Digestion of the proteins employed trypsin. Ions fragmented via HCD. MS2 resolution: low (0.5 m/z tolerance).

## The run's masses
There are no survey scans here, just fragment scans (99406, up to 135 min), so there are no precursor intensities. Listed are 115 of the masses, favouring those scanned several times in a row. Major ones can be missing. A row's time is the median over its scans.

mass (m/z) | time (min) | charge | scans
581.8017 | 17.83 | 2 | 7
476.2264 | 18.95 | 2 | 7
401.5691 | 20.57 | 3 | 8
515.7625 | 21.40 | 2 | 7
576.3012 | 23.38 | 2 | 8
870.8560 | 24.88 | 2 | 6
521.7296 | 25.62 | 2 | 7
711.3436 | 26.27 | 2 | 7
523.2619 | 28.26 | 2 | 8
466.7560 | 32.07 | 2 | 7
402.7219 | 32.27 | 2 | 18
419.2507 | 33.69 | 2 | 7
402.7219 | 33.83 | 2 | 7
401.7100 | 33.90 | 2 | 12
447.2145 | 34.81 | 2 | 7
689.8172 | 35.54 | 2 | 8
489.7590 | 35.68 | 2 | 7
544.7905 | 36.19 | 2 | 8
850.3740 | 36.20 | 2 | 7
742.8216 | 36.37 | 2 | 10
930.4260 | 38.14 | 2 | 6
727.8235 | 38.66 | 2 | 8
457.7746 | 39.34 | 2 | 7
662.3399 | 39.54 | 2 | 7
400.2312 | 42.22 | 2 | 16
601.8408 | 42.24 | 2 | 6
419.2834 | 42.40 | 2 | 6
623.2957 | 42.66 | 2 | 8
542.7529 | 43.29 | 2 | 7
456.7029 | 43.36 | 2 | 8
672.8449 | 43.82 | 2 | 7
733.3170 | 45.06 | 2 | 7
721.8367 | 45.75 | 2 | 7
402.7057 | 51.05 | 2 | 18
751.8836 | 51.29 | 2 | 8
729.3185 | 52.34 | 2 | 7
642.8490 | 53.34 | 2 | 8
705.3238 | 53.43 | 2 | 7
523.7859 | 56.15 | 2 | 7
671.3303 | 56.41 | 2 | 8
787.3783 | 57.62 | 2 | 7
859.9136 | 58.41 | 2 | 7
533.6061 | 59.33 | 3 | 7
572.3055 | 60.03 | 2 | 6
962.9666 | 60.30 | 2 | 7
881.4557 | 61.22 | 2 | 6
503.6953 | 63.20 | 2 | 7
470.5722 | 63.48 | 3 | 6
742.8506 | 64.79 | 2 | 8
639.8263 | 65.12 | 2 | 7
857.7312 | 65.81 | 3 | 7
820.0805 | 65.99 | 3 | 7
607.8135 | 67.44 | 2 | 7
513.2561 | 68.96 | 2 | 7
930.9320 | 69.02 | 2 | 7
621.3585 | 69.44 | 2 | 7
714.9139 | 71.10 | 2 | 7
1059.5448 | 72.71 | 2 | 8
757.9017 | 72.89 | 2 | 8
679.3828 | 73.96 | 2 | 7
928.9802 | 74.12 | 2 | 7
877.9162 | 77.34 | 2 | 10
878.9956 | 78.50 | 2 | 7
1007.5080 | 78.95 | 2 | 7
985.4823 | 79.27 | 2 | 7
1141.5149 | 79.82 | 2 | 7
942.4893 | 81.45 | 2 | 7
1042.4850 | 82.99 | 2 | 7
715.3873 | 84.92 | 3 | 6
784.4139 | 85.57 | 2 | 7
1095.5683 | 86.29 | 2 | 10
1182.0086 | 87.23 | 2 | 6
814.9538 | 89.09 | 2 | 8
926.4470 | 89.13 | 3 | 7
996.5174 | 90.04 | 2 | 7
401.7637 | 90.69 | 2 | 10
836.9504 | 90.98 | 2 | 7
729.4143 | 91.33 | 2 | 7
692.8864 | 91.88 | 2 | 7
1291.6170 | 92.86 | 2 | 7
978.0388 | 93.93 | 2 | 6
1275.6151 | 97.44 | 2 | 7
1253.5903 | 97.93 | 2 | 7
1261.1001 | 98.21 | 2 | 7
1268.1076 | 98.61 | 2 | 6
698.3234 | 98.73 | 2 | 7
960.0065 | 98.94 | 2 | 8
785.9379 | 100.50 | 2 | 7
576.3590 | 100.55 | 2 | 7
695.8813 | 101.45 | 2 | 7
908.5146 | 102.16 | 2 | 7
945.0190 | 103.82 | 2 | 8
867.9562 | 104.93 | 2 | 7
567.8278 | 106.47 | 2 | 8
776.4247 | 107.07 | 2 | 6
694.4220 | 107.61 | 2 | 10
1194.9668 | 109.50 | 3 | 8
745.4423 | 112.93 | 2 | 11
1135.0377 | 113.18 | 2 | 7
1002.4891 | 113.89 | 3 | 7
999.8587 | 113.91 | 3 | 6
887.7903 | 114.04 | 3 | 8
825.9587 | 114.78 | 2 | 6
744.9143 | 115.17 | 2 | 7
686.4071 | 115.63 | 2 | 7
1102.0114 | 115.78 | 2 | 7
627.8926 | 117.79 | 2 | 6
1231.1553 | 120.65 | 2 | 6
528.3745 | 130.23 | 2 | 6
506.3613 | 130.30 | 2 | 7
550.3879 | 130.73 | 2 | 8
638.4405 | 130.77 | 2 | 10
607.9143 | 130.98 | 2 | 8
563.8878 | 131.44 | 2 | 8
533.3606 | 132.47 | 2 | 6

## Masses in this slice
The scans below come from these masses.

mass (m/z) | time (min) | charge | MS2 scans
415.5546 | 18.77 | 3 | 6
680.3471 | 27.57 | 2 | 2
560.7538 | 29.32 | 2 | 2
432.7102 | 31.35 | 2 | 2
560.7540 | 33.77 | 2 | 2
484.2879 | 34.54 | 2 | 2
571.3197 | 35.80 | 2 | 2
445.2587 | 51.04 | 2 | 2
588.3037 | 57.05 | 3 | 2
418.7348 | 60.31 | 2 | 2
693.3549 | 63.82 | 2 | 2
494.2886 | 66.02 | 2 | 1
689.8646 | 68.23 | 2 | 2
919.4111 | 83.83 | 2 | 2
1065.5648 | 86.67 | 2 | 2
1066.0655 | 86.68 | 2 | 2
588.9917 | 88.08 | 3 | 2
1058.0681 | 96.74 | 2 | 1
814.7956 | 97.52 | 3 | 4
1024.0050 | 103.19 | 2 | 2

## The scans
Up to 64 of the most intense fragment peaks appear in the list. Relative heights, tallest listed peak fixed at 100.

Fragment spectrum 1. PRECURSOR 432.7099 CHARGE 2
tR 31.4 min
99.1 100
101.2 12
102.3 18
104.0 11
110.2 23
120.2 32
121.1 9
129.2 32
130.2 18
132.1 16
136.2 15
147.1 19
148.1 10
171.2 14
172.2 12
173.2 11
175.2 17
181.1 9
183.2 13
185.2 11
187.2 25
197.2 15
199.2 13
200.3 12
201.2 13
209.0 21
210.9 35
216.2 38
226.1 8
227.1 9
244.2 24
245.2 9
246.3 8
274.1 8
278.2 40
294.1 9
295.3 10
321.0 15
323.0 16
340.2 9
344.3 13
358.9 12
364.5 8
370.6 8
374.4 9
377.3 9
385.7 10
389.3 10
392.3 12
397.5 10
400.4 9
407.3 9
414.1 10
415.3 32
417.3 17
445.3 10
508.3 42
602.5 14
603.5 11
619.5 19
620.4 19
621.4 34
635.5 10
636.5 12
Ions assigned: 147.1 (y1), 278.2 (y2), 407.3 (y3), 508.3 (y4), 621.4 (y5), 244.2 (b2), 129.2 (y1-H2O), 226.1 (b2-H2O), 227.1 (b2-NH3), 340.2 (b3-NH3), 216.2 (a2)
Likeliest peptide: NELTEMK [fairly high, 90%]

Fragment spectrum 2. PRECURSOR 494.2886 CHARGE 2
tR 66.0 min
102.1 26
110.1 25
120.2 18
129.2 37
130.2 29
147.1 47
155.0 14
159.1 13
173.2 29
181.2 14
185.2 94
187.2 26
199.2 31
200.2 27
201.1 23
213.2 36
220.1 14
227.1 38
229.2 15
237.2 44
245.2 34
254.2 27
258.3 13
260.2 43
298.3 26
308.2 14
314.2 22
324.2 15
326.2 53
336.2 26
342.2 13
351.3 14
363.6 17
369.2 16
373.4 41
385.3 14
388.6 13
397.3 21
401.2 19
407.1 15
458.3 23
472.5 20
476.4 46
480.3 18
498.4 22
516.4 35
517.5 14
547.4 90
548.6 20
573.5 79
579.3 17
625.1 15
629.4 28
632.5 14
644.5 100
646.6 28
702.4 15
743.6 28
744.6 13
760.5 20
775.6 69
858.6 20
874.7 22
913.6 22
Ions assigned: 147.1 (y1), 260.2 (y2), 373.4 (y3), 472.5 (y4), 573.5 (y5), 644.5 (y6), 743.6 (y7), 858.6 (y8), 245.2 (b2), 516.4 (b5), 129.2 (y1-H2O), 227.1 (b2-H2O), 326.2 (b3-H2O), 397.3 (b4-H2O), 498.4 (b5-H2O), 102.1 (a1), 517.5 (b5 13C), 744.6 (y7 13C)
Likeliest peptide: EDVATVLLK [high, 99%]

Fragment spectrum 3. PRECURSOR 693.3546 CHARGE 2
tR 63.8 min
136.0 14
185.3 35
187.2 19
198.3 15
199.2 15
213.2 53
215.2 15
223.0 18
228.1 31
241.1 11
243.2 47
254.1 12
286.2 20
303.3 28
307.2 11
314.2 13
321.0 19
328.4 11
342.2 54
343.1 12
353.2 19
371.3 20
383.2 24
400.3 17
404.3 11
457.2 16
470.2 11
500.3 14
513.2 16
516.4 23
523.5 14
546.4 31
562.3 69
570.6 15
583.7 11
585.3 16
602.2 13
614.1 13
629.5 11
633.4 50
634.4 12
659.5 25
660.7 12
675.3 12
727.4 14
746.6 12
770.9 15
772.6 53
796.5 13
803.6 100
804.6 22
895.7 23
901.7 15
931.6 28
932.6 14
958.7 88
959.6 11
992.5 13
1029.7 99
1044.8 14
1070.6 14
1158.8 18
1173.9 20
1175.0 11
Ions assigned: 303.3 (y3), 546.4 (y5), 659.5 (y6), 772.6 (y7), 901.7 (y8), 958.7 (y9), 1029.7 (y10), 1158.8 (y11), 228.1 (b3), 727.4 (b8), 400.3 (a5 or y4-H2O), 660.7 (y6 13C), 959.6 (y9 13C)
Likeliest peptide: GGLEAGELIQDGAR [high, 99%]

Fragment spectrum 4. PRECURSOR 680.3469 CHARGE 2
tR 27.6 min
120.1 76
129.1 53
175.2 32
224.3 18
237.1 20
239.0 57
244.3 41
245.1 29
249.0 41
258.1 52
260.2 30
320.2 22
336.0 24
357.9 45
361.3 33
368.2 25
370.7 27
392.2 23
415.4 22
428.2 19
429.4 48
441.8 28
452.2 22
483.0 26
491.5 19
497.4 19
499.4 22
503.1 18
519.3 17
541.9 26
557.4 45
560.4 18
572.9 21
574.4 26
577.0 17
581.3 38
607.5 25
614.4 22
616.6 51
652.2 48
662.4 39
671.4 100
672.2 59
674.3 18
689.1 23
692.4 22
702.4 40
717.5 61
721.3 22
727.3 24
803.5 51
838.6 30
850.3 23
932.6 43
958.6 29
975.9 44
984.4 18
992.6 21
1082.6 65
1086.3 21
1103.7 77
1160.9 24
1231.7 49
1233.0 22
Ions assigned: 175.2 (y1), 574.4 (y6), 702.4 (y7), 803.5 (y8), 932.6 (y9), 1231.7 (y12), 616.6 (y12++), 428.2 (b4), 557.4 (b5), 429.4 (b8++), 415.4 (y4-NH3), 671.4 (precursor-H2O++)
Likeliest peptide: KADIETQAAEAGR [high, 99%]

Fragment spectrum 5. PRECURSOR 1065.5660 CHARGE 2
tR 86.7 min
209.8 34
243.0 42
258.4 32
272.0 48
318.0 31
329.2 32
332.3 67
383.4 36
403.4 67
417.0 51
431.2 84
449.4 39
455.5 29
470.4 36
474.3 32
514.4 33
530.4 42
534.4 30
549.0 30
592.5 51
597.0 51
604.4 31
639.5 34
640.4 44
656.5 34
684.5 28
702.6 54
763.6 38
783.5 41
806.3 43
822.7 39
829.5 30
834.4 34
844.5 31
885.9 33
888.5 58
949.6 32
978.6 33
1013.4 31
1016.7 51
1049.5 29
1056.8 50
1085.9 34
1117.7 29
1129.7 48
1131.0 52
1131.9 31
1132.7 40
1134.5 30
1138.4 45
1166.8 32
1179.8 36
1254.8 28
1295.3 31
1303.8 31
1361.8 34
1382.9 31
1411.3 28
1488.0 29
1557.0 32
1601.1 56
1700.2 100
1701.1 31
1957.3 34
Ions assigned: 702.6 (y6), 888.5 (y8), 1016.7 (y9), 1129.7 (y10), 1488.0 (y13), 1700.2 (y15), 332.3 (b3), 431.2 (b4), 684.5 (y6-H2O), 530.4 (y4 or b5), 1601.1 (y14 or b15), 1056.8 (precursor-H2O++), 1701.1 (y15 13C)
Likeliest peptide: LM(+15.99)AVVLDDQIQSVATINQR [high, 99%]

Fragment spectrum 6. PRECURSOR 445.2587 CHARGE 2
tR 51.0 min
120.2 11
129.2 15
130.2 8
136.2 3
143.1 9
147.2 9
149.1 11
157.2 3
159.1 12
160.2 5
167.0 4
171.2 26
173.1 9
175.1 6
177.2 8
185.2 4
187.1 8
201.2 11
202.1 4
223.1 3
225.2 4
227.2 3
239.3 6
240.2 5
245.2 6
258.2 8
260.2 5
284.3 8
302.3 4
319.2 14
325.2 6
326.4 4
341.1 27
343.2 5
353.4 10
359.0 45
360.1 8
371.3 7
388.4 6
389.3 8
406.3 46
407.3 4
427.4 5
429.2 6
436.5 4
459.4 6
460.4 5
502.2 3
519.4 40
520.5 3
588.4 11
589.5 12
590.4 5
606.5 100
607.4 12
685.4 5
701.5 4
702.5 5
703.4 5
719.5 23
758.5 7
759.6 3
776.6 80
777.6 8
Ions assigned: 319.2 (y3), 406.3 (y4), 519.4 (y5), 606.5 (y6), 719.5 (y7), 776.6 (y8), 171.2 (b2), 284.3 (b3), 371.3 (b4), 302.3 (y3-NH3), 388.4 (y4-H2O), 588.4 (y6-H2O), 589.5 (y6-NH3), 701.5 (y7-H2O), 702.5 (y7-NH3), 758.5 (y8-H2O), 353.4 (b4-H2O), 143.1 (a2), 407.3 (y4 13C), 520.5 (y5 13C), 590.4 (y6-NH3 13C), 607.4 (y6 13C), 759.6 (y8-H2O 13C), 777.6 (y8 13C)
Likeliest peptide: LGLSLSGSR [high, 99%]

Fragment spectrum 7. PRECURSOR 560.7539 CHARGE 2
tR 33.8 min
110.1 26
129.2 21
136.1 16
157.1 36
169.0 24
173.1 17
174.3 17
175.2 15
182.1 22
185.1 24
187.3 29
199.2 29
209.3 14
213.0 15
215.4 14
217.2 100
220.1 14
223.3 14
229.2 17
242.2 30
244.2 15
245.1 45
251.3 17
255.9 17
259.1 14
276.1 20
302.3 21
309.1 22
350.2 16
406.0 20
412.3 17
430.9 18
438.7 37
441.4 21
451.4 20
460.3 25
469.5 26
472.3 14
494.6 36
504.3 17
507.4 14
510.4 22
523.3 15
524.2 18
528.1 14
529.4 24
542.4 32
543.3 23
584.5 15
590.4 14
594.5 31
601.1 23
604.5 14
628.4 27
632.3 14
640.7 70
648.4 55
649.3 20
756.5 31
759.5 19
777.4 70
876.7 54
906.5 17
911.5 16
Ions assigned: 276.1 (y2), 504.3 (y4), 648.4 (y6), 777.4 (y7), 876.7 (y8), 438.7 (y8++), 245.1 (b2), 129.2 (y1-H2O), 542.4 (b5-H2O), 217.2 (a2), 649.3 (y6 13C)
Likeliest peptide: DEVESGDIEK [high, 99%]

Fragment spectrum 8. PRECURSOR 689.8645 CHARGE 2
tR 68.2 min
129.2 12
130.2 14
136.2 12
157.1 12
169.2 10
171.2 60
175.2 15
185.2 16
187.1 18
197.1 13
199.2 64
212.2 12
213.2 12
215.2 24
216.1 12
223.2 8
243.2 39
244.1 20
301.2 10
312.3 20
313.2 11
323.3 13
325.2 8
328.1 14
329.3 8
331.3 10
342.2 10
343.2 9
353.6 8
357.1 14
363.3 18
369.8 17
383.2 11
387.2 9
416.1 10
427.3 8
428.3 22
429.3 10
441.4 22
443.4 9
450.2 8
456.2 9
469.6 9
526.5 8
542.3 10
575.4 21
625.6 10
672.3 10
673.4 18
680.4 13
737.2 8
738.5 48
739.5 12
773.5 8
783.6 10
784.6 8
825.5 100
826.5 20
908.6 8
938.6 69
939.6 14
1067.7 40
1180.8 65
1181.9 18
Ions assigned: 175.2 (y1), 363.3 (y3), 369.8 (y6++), 825.5 (y7), 938.6 (y8), 1067.7 (y9), 1180.8 (y10), 199.2 (b2), 312.3 (b3), 441.4 (b4), 157.1 (y1-H2O), 171.2 (a2), 526.5 (a5), 738.5 (y6 or b7), 136.2 (immonium Y), 826.5 (y7 13C), 939.6 (y8 13C), 1181.9 (y10 13C)
Likeliest peptide: VVLEISPYDTSR [high, 99%]

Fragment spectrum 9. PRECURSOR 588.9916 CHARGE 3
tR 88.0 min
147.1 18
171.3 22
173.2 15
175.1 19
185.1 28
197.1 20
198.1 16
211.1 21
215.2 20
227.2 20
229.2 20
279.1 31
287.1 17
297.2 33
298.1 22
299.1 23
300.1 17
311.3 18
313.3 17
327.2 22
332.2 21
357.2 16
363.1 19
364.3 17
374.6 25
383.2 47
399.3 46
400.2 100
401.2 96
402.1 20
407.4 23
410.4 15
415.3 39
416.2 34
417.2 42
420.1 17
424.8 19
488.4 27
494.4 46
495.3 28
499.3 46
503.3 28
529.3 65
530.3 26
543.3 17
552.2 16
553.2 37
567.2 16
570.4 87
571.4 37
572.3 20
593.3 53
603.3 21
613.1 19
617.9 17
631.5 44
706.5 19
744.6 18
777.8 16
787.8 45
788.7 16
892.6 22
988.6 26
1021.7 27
Ions assigned: 175.1 (y1), 173.2 (y3++), 503.3 (y5), 631.5 (y6), 744.6 (y7), 988.6 (y9), 494.4 (b5), 593.3 (b6), 297.2 (b6++), 706.5 (b7), 892.6 (b9), 1021.7 (b10), 215.2 (y2-NH3), 327.2 (y3-H2O), 197.1 (a2)
Likeliest peptide: SHGIVVIADEIQTGLGR [high, 99%]

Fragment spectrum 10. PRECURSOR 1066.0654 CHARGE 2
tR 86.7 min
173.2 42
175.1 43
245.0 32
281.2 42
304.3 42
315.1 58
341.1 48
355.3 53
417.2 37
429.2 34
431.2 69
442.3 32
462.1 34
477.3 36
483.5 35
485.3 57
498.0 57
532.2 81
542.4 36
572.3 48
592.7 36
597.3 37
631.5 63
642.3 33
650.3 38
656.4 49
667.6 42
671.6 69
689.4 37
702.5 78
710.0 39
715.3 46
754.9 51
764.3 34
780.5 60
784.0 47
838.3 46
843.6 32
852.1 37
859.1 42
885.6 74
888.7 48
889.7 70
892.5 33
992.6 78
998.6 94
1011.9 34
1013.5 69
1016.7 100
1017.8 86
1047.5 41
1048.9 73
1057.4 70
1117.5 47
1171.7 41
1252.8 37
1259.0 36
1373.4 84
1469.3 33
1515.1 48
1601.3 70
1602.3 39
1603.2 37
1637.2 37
Ions assigned: 175.1 (y1), 417.2 (y3), 631.5 (y5), 702.5 (y6), 888.7 (y8), 1016.7 (y9), 431.2 (b4), 304.3 (a3)
Likeliest peptide: LM(+15.99)AVVLDDQIQSVATINQR at M+1 [medium, 70%]

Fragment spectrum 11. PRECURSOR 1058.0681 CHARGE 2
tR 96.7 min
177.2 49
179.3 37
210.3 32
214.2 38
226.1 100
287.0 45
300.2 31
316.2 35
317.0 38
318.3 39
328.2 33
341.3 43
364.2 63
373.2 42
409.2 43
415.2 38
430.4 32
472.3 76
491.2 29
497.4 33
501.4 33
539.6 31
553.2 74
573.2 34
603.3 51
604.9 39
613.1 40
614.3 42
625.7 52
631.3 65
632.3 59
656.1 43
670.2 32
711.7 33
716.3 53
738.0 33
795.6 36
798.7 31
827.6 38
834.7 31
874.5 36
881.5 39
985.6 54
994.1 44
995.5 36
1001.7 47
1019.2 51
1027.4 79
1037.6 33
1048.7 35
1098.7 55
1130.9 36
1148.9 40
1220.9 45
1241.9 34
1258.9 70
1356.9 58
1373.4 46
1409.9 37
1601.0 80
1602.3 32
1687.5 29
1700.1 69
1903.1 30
Ions assigned: 631.3 (y5), 1601.0 (y14), 1700.1 (y15), 316.2 (b3), 415.2 (b4), 985.6 (b9), 1098.7 (b10), 1048.7 (precursor-H2O++)
Likeliest peptide: LMAVVLDDQIQSVATINQR at M+1 [low, 40%]

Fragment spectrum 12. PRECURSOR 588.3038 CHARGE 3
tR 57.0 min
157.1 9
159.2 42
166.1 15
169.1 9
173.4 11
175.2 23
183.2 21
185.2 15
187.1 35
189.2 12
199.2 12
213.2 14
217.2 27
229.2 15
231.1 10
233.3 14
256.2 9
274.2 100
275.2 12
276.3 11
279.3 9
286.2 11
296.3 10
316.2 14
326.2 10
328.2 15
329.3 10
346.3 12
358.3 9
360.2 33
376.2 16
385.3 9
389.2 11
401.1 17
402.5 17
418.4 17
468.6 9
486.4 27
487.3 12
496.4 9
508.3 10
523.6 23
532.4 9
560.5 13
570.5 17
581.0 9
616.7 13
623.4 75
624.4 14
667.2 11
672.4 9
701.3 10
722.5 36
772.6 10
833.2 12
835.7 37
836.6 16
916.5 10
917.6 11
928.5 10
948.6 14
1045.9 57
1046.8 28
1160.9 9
Ions assigned: 175.2 (y1), 389.2 (y3), 486.4 (y4), 623.4 (y5), 722.5 (y6), 835.7 (y7), 418.4 (y7++), 948.6 (y8), 1045.9 (y9), 523.6 (y9++), 581.0 (y10++), 616.7 (y11++), 187.1 (b2), 532.4 (b5), 928.5 (b9), 159.2 (a2), 256.2 (b3-H2O or y2-H2O), 274.2 (y2 or b3), 487.3 (y4 13C), 624.4 (y5 13C), 836.6 (y7 13C), 1046.8 (y9 13C)
Likeliest peptide: VSSEEADPILVHPDVR [high, 99%]

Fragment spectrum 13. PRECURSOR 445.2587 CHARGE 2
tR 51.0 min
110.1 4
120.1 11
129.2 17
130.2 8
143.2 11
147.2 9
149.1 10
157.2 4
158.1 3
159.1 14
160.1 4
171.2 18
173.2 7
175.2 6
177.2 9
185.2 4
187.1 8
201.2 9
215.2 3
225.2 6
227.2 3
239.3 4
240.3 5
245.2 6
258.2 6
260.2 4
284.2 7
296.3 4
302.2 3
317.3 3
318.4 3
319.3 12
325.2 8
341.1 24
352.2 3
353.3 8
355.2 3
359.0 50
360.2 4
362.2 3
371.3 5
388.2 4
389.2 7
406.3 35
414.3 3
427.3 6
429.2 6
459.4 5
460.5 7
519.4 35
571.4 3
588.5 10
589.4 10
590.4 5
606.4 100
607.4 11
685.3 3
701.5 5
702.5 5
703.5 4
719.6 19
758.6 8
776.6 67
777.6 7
Same precursor as scan 6 and at about the same time. The peaks in common include that scan's b3, b4, y3, y4, y5, y6, y7 and y8.
Ions assigned: 175.2 (y1), 319.3 (y3), 406.3 (y4), 519.4 (y5), 606.4 (y6), 719.6 (y7), 776.6 (y8), 171.2 (b2), 284.2 (b3), 371.3 (b4), 571.4 (b6), 157.2 (y1-H2O), 245.2 (y2-NH3), 302.2 (y3-NH3), 388.2 (y4-H2O), 389.2 (y4-NH3), 588.5 (y6-H2O), 589.4 (y6-NH3), 701.5 (y7-H2O), 702.5 (y7-NH3), 758.6 (y8-H2O), 353.3 (b4-H2O), 143.2 (a2), 590.4 (y6-NH3 13C), 607.4 (y6 13C), 777.6 (y8 13C)
Likeliest peptide: LGLSLSGSR [high, 99%]

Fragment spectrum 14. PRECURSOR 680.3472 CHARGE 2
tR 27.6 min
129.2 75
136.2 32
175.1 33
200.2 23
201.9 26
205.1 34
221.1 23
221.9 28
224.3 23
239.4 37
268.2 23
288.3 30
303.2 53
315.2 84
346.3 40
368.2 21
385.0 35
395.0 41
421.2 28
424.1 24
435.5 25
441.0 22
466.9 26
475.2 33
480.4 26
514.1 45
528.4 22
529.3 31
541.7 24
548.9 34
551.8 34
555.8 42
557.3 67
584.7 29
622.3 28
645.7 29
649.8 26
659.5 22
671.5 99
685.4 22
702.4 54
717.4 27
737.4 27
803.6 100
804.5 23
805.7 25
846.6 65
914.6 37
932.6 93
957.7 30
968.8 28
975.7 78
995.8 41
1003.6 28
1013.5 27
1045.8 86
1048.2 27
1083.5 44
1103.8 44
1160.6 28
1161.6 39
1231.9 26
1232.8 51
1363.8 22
The same precursor as scan 4 and at about the same time. Recurring here: that scan's b5, y1, y7, y8, y9 and y12.
Ions assigned: 175.1 (y1), 303.2 (y3), 702.4 (y7), 803.6 (y8), 932.6 (y9), 466.9 (y9++), 1045.8 (y10), 1160.6 (y11), 1231.9 (y12), 200.2 (b2), 315.2 (b3), 557.3 (b5), 685.4 (y7-NH3), 671.5 (precursor-H2O++), 804.5 (y8 13C)
Likeliest peptide: KADIETQAAEAGR [high, 99%]

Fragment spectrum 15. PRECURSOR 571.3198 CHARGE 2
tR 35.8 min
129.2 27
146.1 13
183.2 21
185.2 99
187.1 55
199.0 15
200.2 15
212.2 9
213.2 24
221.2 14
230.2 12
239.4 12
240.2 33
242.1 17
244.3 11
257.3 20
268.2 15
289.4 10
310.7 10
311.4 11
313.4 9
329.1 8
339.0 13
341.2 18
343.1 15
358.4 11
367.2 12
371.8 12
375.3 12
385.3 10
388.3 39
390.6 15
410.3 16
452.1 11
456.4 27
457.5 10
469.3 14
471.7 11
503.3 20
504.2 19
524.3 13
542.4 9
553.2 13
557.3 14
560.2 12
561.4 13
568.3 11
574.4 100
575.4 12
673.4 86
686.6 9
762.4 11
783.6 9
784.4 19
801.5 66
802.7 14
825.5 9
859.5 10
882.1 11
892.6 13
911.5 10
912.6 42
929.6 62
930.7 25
Ions assigned: 388.3 (y3), 503.3 (y4), 574.4 (y5), 673.4 (y6), 801.5 (y7), 929.6 (y8), 213.2 (b2), 341.2 (b3), 469.3 (b4), 568.3 (b5), 784.4 (y7-NH3), 912.6 (y8-NH3), 185.2 (a2), 313.4 (a3), 575.4 (y5 13C), 802.7 (y7 13C), 930.7 (y8 13C)
Likeliest peptide: VIQQVADVNR [high, 99%]

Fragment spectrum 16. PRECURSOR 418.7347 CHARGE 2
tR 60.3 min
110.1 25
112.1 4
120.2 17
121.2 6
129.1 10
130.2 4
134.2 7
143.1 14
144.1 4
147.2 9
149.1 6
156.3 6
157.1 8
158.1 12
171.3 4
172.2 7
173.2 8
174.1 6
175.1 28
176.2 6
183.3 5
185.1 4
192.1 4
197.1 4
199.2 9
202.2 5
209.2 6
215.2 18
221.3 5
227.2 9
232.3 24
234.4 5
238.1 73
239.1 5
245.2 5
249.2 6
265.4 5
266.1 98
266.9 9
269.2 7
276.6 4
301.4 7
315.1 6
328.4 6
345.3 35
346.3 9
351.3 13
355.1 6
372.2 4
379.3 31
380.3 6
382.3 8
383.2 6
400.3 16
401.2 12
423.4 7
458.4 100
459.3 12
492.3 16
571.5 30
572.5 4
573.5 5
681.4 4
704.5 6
Ions assigned: none made
Likeliest peptide: no reliable match

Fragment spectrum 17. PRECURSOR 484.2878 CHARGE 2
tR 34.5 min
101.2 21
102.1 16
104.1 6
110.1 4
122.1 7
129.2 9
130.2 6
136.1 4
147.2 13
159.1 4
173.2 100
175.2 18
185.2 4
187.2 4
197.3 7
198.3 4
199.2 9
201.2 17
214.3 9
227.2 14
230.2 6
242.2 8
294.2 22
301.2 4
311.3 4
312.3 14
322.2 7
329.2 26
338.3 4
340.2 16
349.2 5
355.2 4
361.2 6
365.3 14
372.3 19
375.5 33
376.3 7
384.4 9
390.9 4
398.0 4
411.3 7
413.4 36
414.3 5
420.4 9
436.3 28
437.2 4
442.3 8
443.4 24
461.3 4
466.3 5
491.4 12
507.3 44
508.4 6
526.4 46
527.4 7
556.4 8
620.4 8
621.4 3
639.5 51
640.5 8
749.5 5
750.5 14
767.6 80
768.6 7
Ions assigned: 175.2 (y1), 413.4 (y3), 526.4 (y4), 639.5 (y5), 767.6 (y6), 384.4 (y6++), 201.2 (b2), 329.2 (b3), 442.3 (b4), 294.2 (y2-H2O), 749.5 (y6-H2O), 750.5 (y6-NH3), 375.5 (y6-H2O++), 311.3 (b3-H2O), 173.2 (a2), 301.2 (a3), 312.3 (y2 or b3-NH3), 110.1 (immonium H), 527.4 (y4 13C), 640.5 (y5 13C), 768.6 (y6 13C)
Likeliest peptide: SIQLITHR [high, 99%]

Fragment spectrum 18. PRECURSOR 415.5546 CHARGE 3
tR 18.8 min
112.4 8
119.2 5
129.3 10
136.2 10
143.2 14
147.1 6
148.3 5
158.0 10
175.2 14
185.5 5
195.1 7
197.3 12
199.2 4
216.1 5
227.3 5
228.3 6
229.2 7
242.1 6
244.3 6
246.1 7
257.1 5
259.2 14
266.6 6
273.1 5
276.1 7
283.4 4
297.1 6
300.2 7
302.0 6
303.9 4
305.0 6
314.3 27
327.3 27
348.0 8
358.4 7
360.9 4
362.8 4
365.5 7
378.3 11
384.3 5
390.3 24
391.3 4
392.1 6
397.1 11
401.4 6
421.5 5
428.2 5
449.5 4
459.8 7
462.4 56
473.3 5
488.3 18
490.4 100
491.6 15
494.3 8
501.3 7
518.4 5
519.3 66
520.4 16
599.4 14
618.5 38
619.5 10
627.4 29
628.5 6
Ions assigned: 175.2 (y1), 390.3 (y3), 519.3 (y4), 618.5 (y5), 378.3 (y6++), 459.8 (y7++), 327.3 (b3), 490.4 (b4), 627.4 (b5), 314.3 (b5++), 259.2 (y2-NH3), 501.3 (y4-H2O), 473.3 (b4-NH3), 228.3 (a2), 462.4 (a4), 136.2 (immonium Y), 391.3 (y3 13C), 520.4 (y4 13C), 619.5 (y5 13C), 628.5 (b5 13C)
Likeliest peptide: RVAYHVENTR [high, 99%]

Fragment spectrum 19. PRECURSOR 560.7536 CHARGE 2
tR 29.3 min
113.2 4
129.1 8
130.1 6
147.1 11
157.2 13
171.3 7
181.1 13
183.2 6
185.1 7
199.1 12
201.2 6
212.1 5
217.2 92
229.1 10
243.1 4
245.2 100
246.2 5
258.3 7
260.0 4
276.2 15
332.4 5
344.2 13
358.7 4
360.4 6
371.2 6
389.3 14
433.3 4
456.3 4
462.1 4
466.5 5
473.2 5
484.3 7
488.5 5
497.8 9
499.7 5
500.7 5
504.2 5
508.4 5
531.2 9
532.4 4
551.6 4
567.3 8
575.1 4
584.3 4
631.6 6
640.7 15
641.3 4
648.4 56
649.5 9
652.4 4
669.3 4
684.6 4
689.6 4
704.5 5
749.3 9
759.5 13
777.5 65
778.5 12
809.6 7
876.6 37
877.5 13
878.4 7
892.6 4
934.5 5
Same precursor as scan 7, but 4 min earlier. Recurring here: that scan's b2, y2, y6, y7 and y8.
Ions assigned: 147.1 (y1), 276.2 (y2), 389.3 (y3), 648.4 (y6), 777.5 (y7), 876.6 (y8), 245.2 (b2), 344.2 (b3), 473.2 (b4), 129.1 (y1-H2O), 258.3 (y2-H2O), 371.2 (y3-H2O), 759.5 (y7-H2O), 217.2 (a2), 649.5 (y6 13C), 778.5 (y7 13C), 877.5 (y8 13C)
Likeliest peptide: DEVESGDIEK [high, 99%]

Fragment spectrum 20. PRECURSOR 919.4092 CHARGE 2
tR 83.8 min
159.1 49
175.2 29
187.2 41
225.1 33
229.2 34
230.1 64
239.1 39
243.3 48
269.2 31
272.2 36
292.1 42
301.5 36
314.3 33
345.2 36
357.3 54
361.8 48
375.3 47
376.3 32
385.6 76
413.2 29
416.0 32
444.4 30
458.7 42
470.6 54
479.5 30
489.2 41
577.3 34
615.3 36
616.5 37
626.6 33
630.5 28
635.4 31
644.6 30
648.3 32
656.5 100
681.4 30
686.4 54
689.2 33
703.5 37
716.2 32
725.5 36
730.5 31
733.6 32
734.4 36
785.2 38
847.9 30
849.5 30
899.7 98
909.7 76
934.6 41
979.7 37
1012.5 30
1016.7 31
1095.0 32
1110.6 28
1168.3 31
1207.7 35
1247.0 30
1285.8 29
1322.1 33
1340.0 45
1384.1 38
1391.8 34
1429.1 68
Ions assigned: 175.2 (y1), 615.3 (y5), 1110.6 (y9), 1207.7 (y10), 733.6 (y14++), 187.2 (b2), 785.2 (b9), 413.2 (b4-NH3), 345.2 (a3)
Likeliest peptide: DAWGSGGPGYQFPDEVR [fairly high, 90%]

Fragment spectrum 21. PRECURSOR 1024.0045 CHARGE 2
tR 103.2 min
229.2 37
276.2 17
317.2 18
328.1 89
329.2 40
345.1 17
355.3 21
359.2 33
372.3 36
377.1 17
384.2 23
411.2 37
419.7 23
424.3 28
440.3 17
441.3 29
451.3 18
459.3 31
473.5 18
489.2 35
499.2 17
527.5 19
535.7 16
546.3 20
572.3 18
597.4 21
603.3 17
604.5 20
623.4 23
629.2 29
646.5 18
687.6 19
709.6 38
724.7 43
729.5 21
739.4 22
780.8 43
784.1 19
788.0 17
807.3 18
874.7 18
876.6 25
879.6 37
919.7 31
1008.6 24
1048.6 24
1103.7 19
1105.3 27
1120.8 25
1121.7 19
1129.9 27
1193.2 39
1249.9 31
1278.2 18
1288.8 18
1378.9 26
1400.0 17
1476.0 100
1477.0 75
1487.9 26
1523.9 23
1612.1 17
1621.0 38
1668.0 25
Ions assigned: 709.6 (y7), 780.8 (y8), 879.6 (y9), 1008.6 (y10), 1249.9 (y12), 1378.9 (y13), 1476.0 (y14), 328.1 (b3), 441.3 (b4), 572.3 (b5), 1103.7 (y11-H2O), 1477.0 (y14 13C)
Likeliest peptide: VIDLMPEQLEVAGMGGTMR [high, 99%]

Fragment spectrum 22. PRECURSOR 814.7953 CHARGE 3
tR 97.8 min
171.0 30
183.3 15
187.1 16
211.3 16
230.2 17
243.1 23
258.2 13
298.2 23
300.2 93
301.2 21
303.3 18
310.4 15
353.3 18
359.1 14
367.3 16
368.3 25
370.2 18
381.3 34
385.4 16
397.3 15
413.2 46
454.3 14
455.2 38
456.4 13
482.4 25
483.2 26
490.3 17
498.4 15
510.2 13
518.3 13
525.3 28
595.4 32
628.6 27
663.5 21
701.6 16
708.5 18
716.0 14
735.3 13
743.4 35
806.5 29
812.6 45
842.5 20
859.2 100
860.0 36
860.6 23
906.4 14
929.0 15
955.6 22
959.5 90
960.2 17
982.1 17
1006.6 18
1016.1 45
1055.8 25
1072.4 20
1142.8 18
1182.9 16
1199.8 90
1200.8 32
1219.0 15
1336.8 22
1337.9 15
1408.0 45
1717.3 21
Ions assigned: 303.3 (y2), 812.6 (y7), 1055.8 (y10), 1142.8 (y11), 1199.8 (y12), 1336.8 (y13), 1408.0 (y14), 1717.3 (y17), 859.2 (y17++), 959.5 (y19++), 1072.4 (y21++), 171.0 (b2), 300.2 (b3), 413.2 (b4), 595.4 (b6-H2O), 708.5 (b7-H2O), 955.6 (b20-H2O++), 385.4 (y3-NH3 or a4), 498.4 (y4-NH3 or a5), 1200.8 (y12 13C), 1337.9 (y13 13C)
Likeliest peptide: IGELLSIPLVAHGSSGVPAEIVQR [high, 99%]

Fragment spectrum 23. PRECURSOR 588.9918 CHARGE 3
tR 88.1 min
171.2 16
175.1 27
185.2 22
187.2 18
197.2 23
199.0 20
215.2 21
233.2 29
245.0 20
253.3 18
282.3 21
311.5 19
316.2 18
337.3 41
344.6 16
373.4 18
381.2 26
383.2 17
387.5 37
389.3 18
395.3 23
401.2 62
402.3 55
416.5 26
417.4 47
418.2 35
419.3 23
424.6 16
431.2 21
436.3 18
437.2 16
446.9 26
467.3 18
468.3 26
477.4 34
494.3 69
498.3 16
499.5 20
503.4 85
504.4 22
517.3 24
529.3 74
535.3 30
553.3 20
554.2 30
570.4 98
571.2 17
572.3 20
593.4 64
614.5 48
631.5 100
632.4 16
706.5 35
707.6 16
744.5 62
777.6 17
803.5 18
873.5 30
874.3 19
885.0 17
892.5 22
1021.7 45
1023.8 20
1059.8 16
Same precursor as scan 9 and at about the same time. Recurring here: scan 9's b6, b7, b9, b10, y1, y5, y6 and y7.
Ions assigned: 175.1 (y1), 402.3 (y4), 503.4 (y5), 631.5 (y6), 316.2 (y6++), 744.5 (y7), 873.5 (y8), 282.3 (b3), 395.3 (b4), 494.3 (b5), 593.4 (b6), 706.5 (b7), 777.6 (b8), 389.3 (b8++), 892.5 (b9), 446.9 (b9++), 1021.7 (b10), 215.2 (y2-NH3), 197.2 (a2), 504.4 (y5 13C), 632.4 (y6 13C), 707.6 (b7 13C)
Likeliest peptide: SHGIVVIADEIQTGLGR [high, 99%]

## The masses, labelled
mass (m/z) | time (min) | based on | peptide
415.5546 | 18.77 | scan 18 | RVAYHVENTR
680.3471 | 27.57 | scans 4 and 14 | KADIETQAAEAGR
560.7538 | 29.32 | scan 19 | DEVESGDIEK
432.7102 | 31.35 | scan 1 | NELTEMK
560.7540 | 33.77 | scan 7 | DEVESGDIEK
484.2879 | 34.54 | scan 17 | SIQLITHR
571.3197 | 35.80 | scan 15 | VIQQVADVNR
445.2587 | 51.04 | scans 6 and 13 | LGLSLSGSR
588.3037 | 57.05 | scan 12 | VSSEEADPILVHPDVR
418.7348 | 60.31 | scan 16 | unlabelled
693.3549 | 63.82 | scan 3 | GGLEAGELIQDGAR
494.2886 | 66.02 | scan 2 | EDVATVLLK
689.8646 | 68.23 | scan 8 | VVLEISPYDTSR
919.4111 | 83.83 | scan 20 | DAWGSGGPGYQFPDEVR
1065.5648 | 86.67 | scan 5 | LM(+15.99)AVVLDDQIQSVATINQR
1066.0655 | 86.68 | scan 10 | LM(+15.99)AVVLDDQIQSVATINQR at M+1 (uncertain)
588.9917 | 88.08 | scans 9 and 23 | SHGIVVIADEIQTGLGR
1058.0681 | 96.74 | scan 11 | LMAVVLDDQIQSVATINQR at M+1 (only a guess)
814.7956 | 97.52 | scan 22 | IGELLSIPLVAHGSSGVPAEIVQR
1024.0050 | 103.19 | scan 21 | VIDLMPEQLEVAGMGGTMR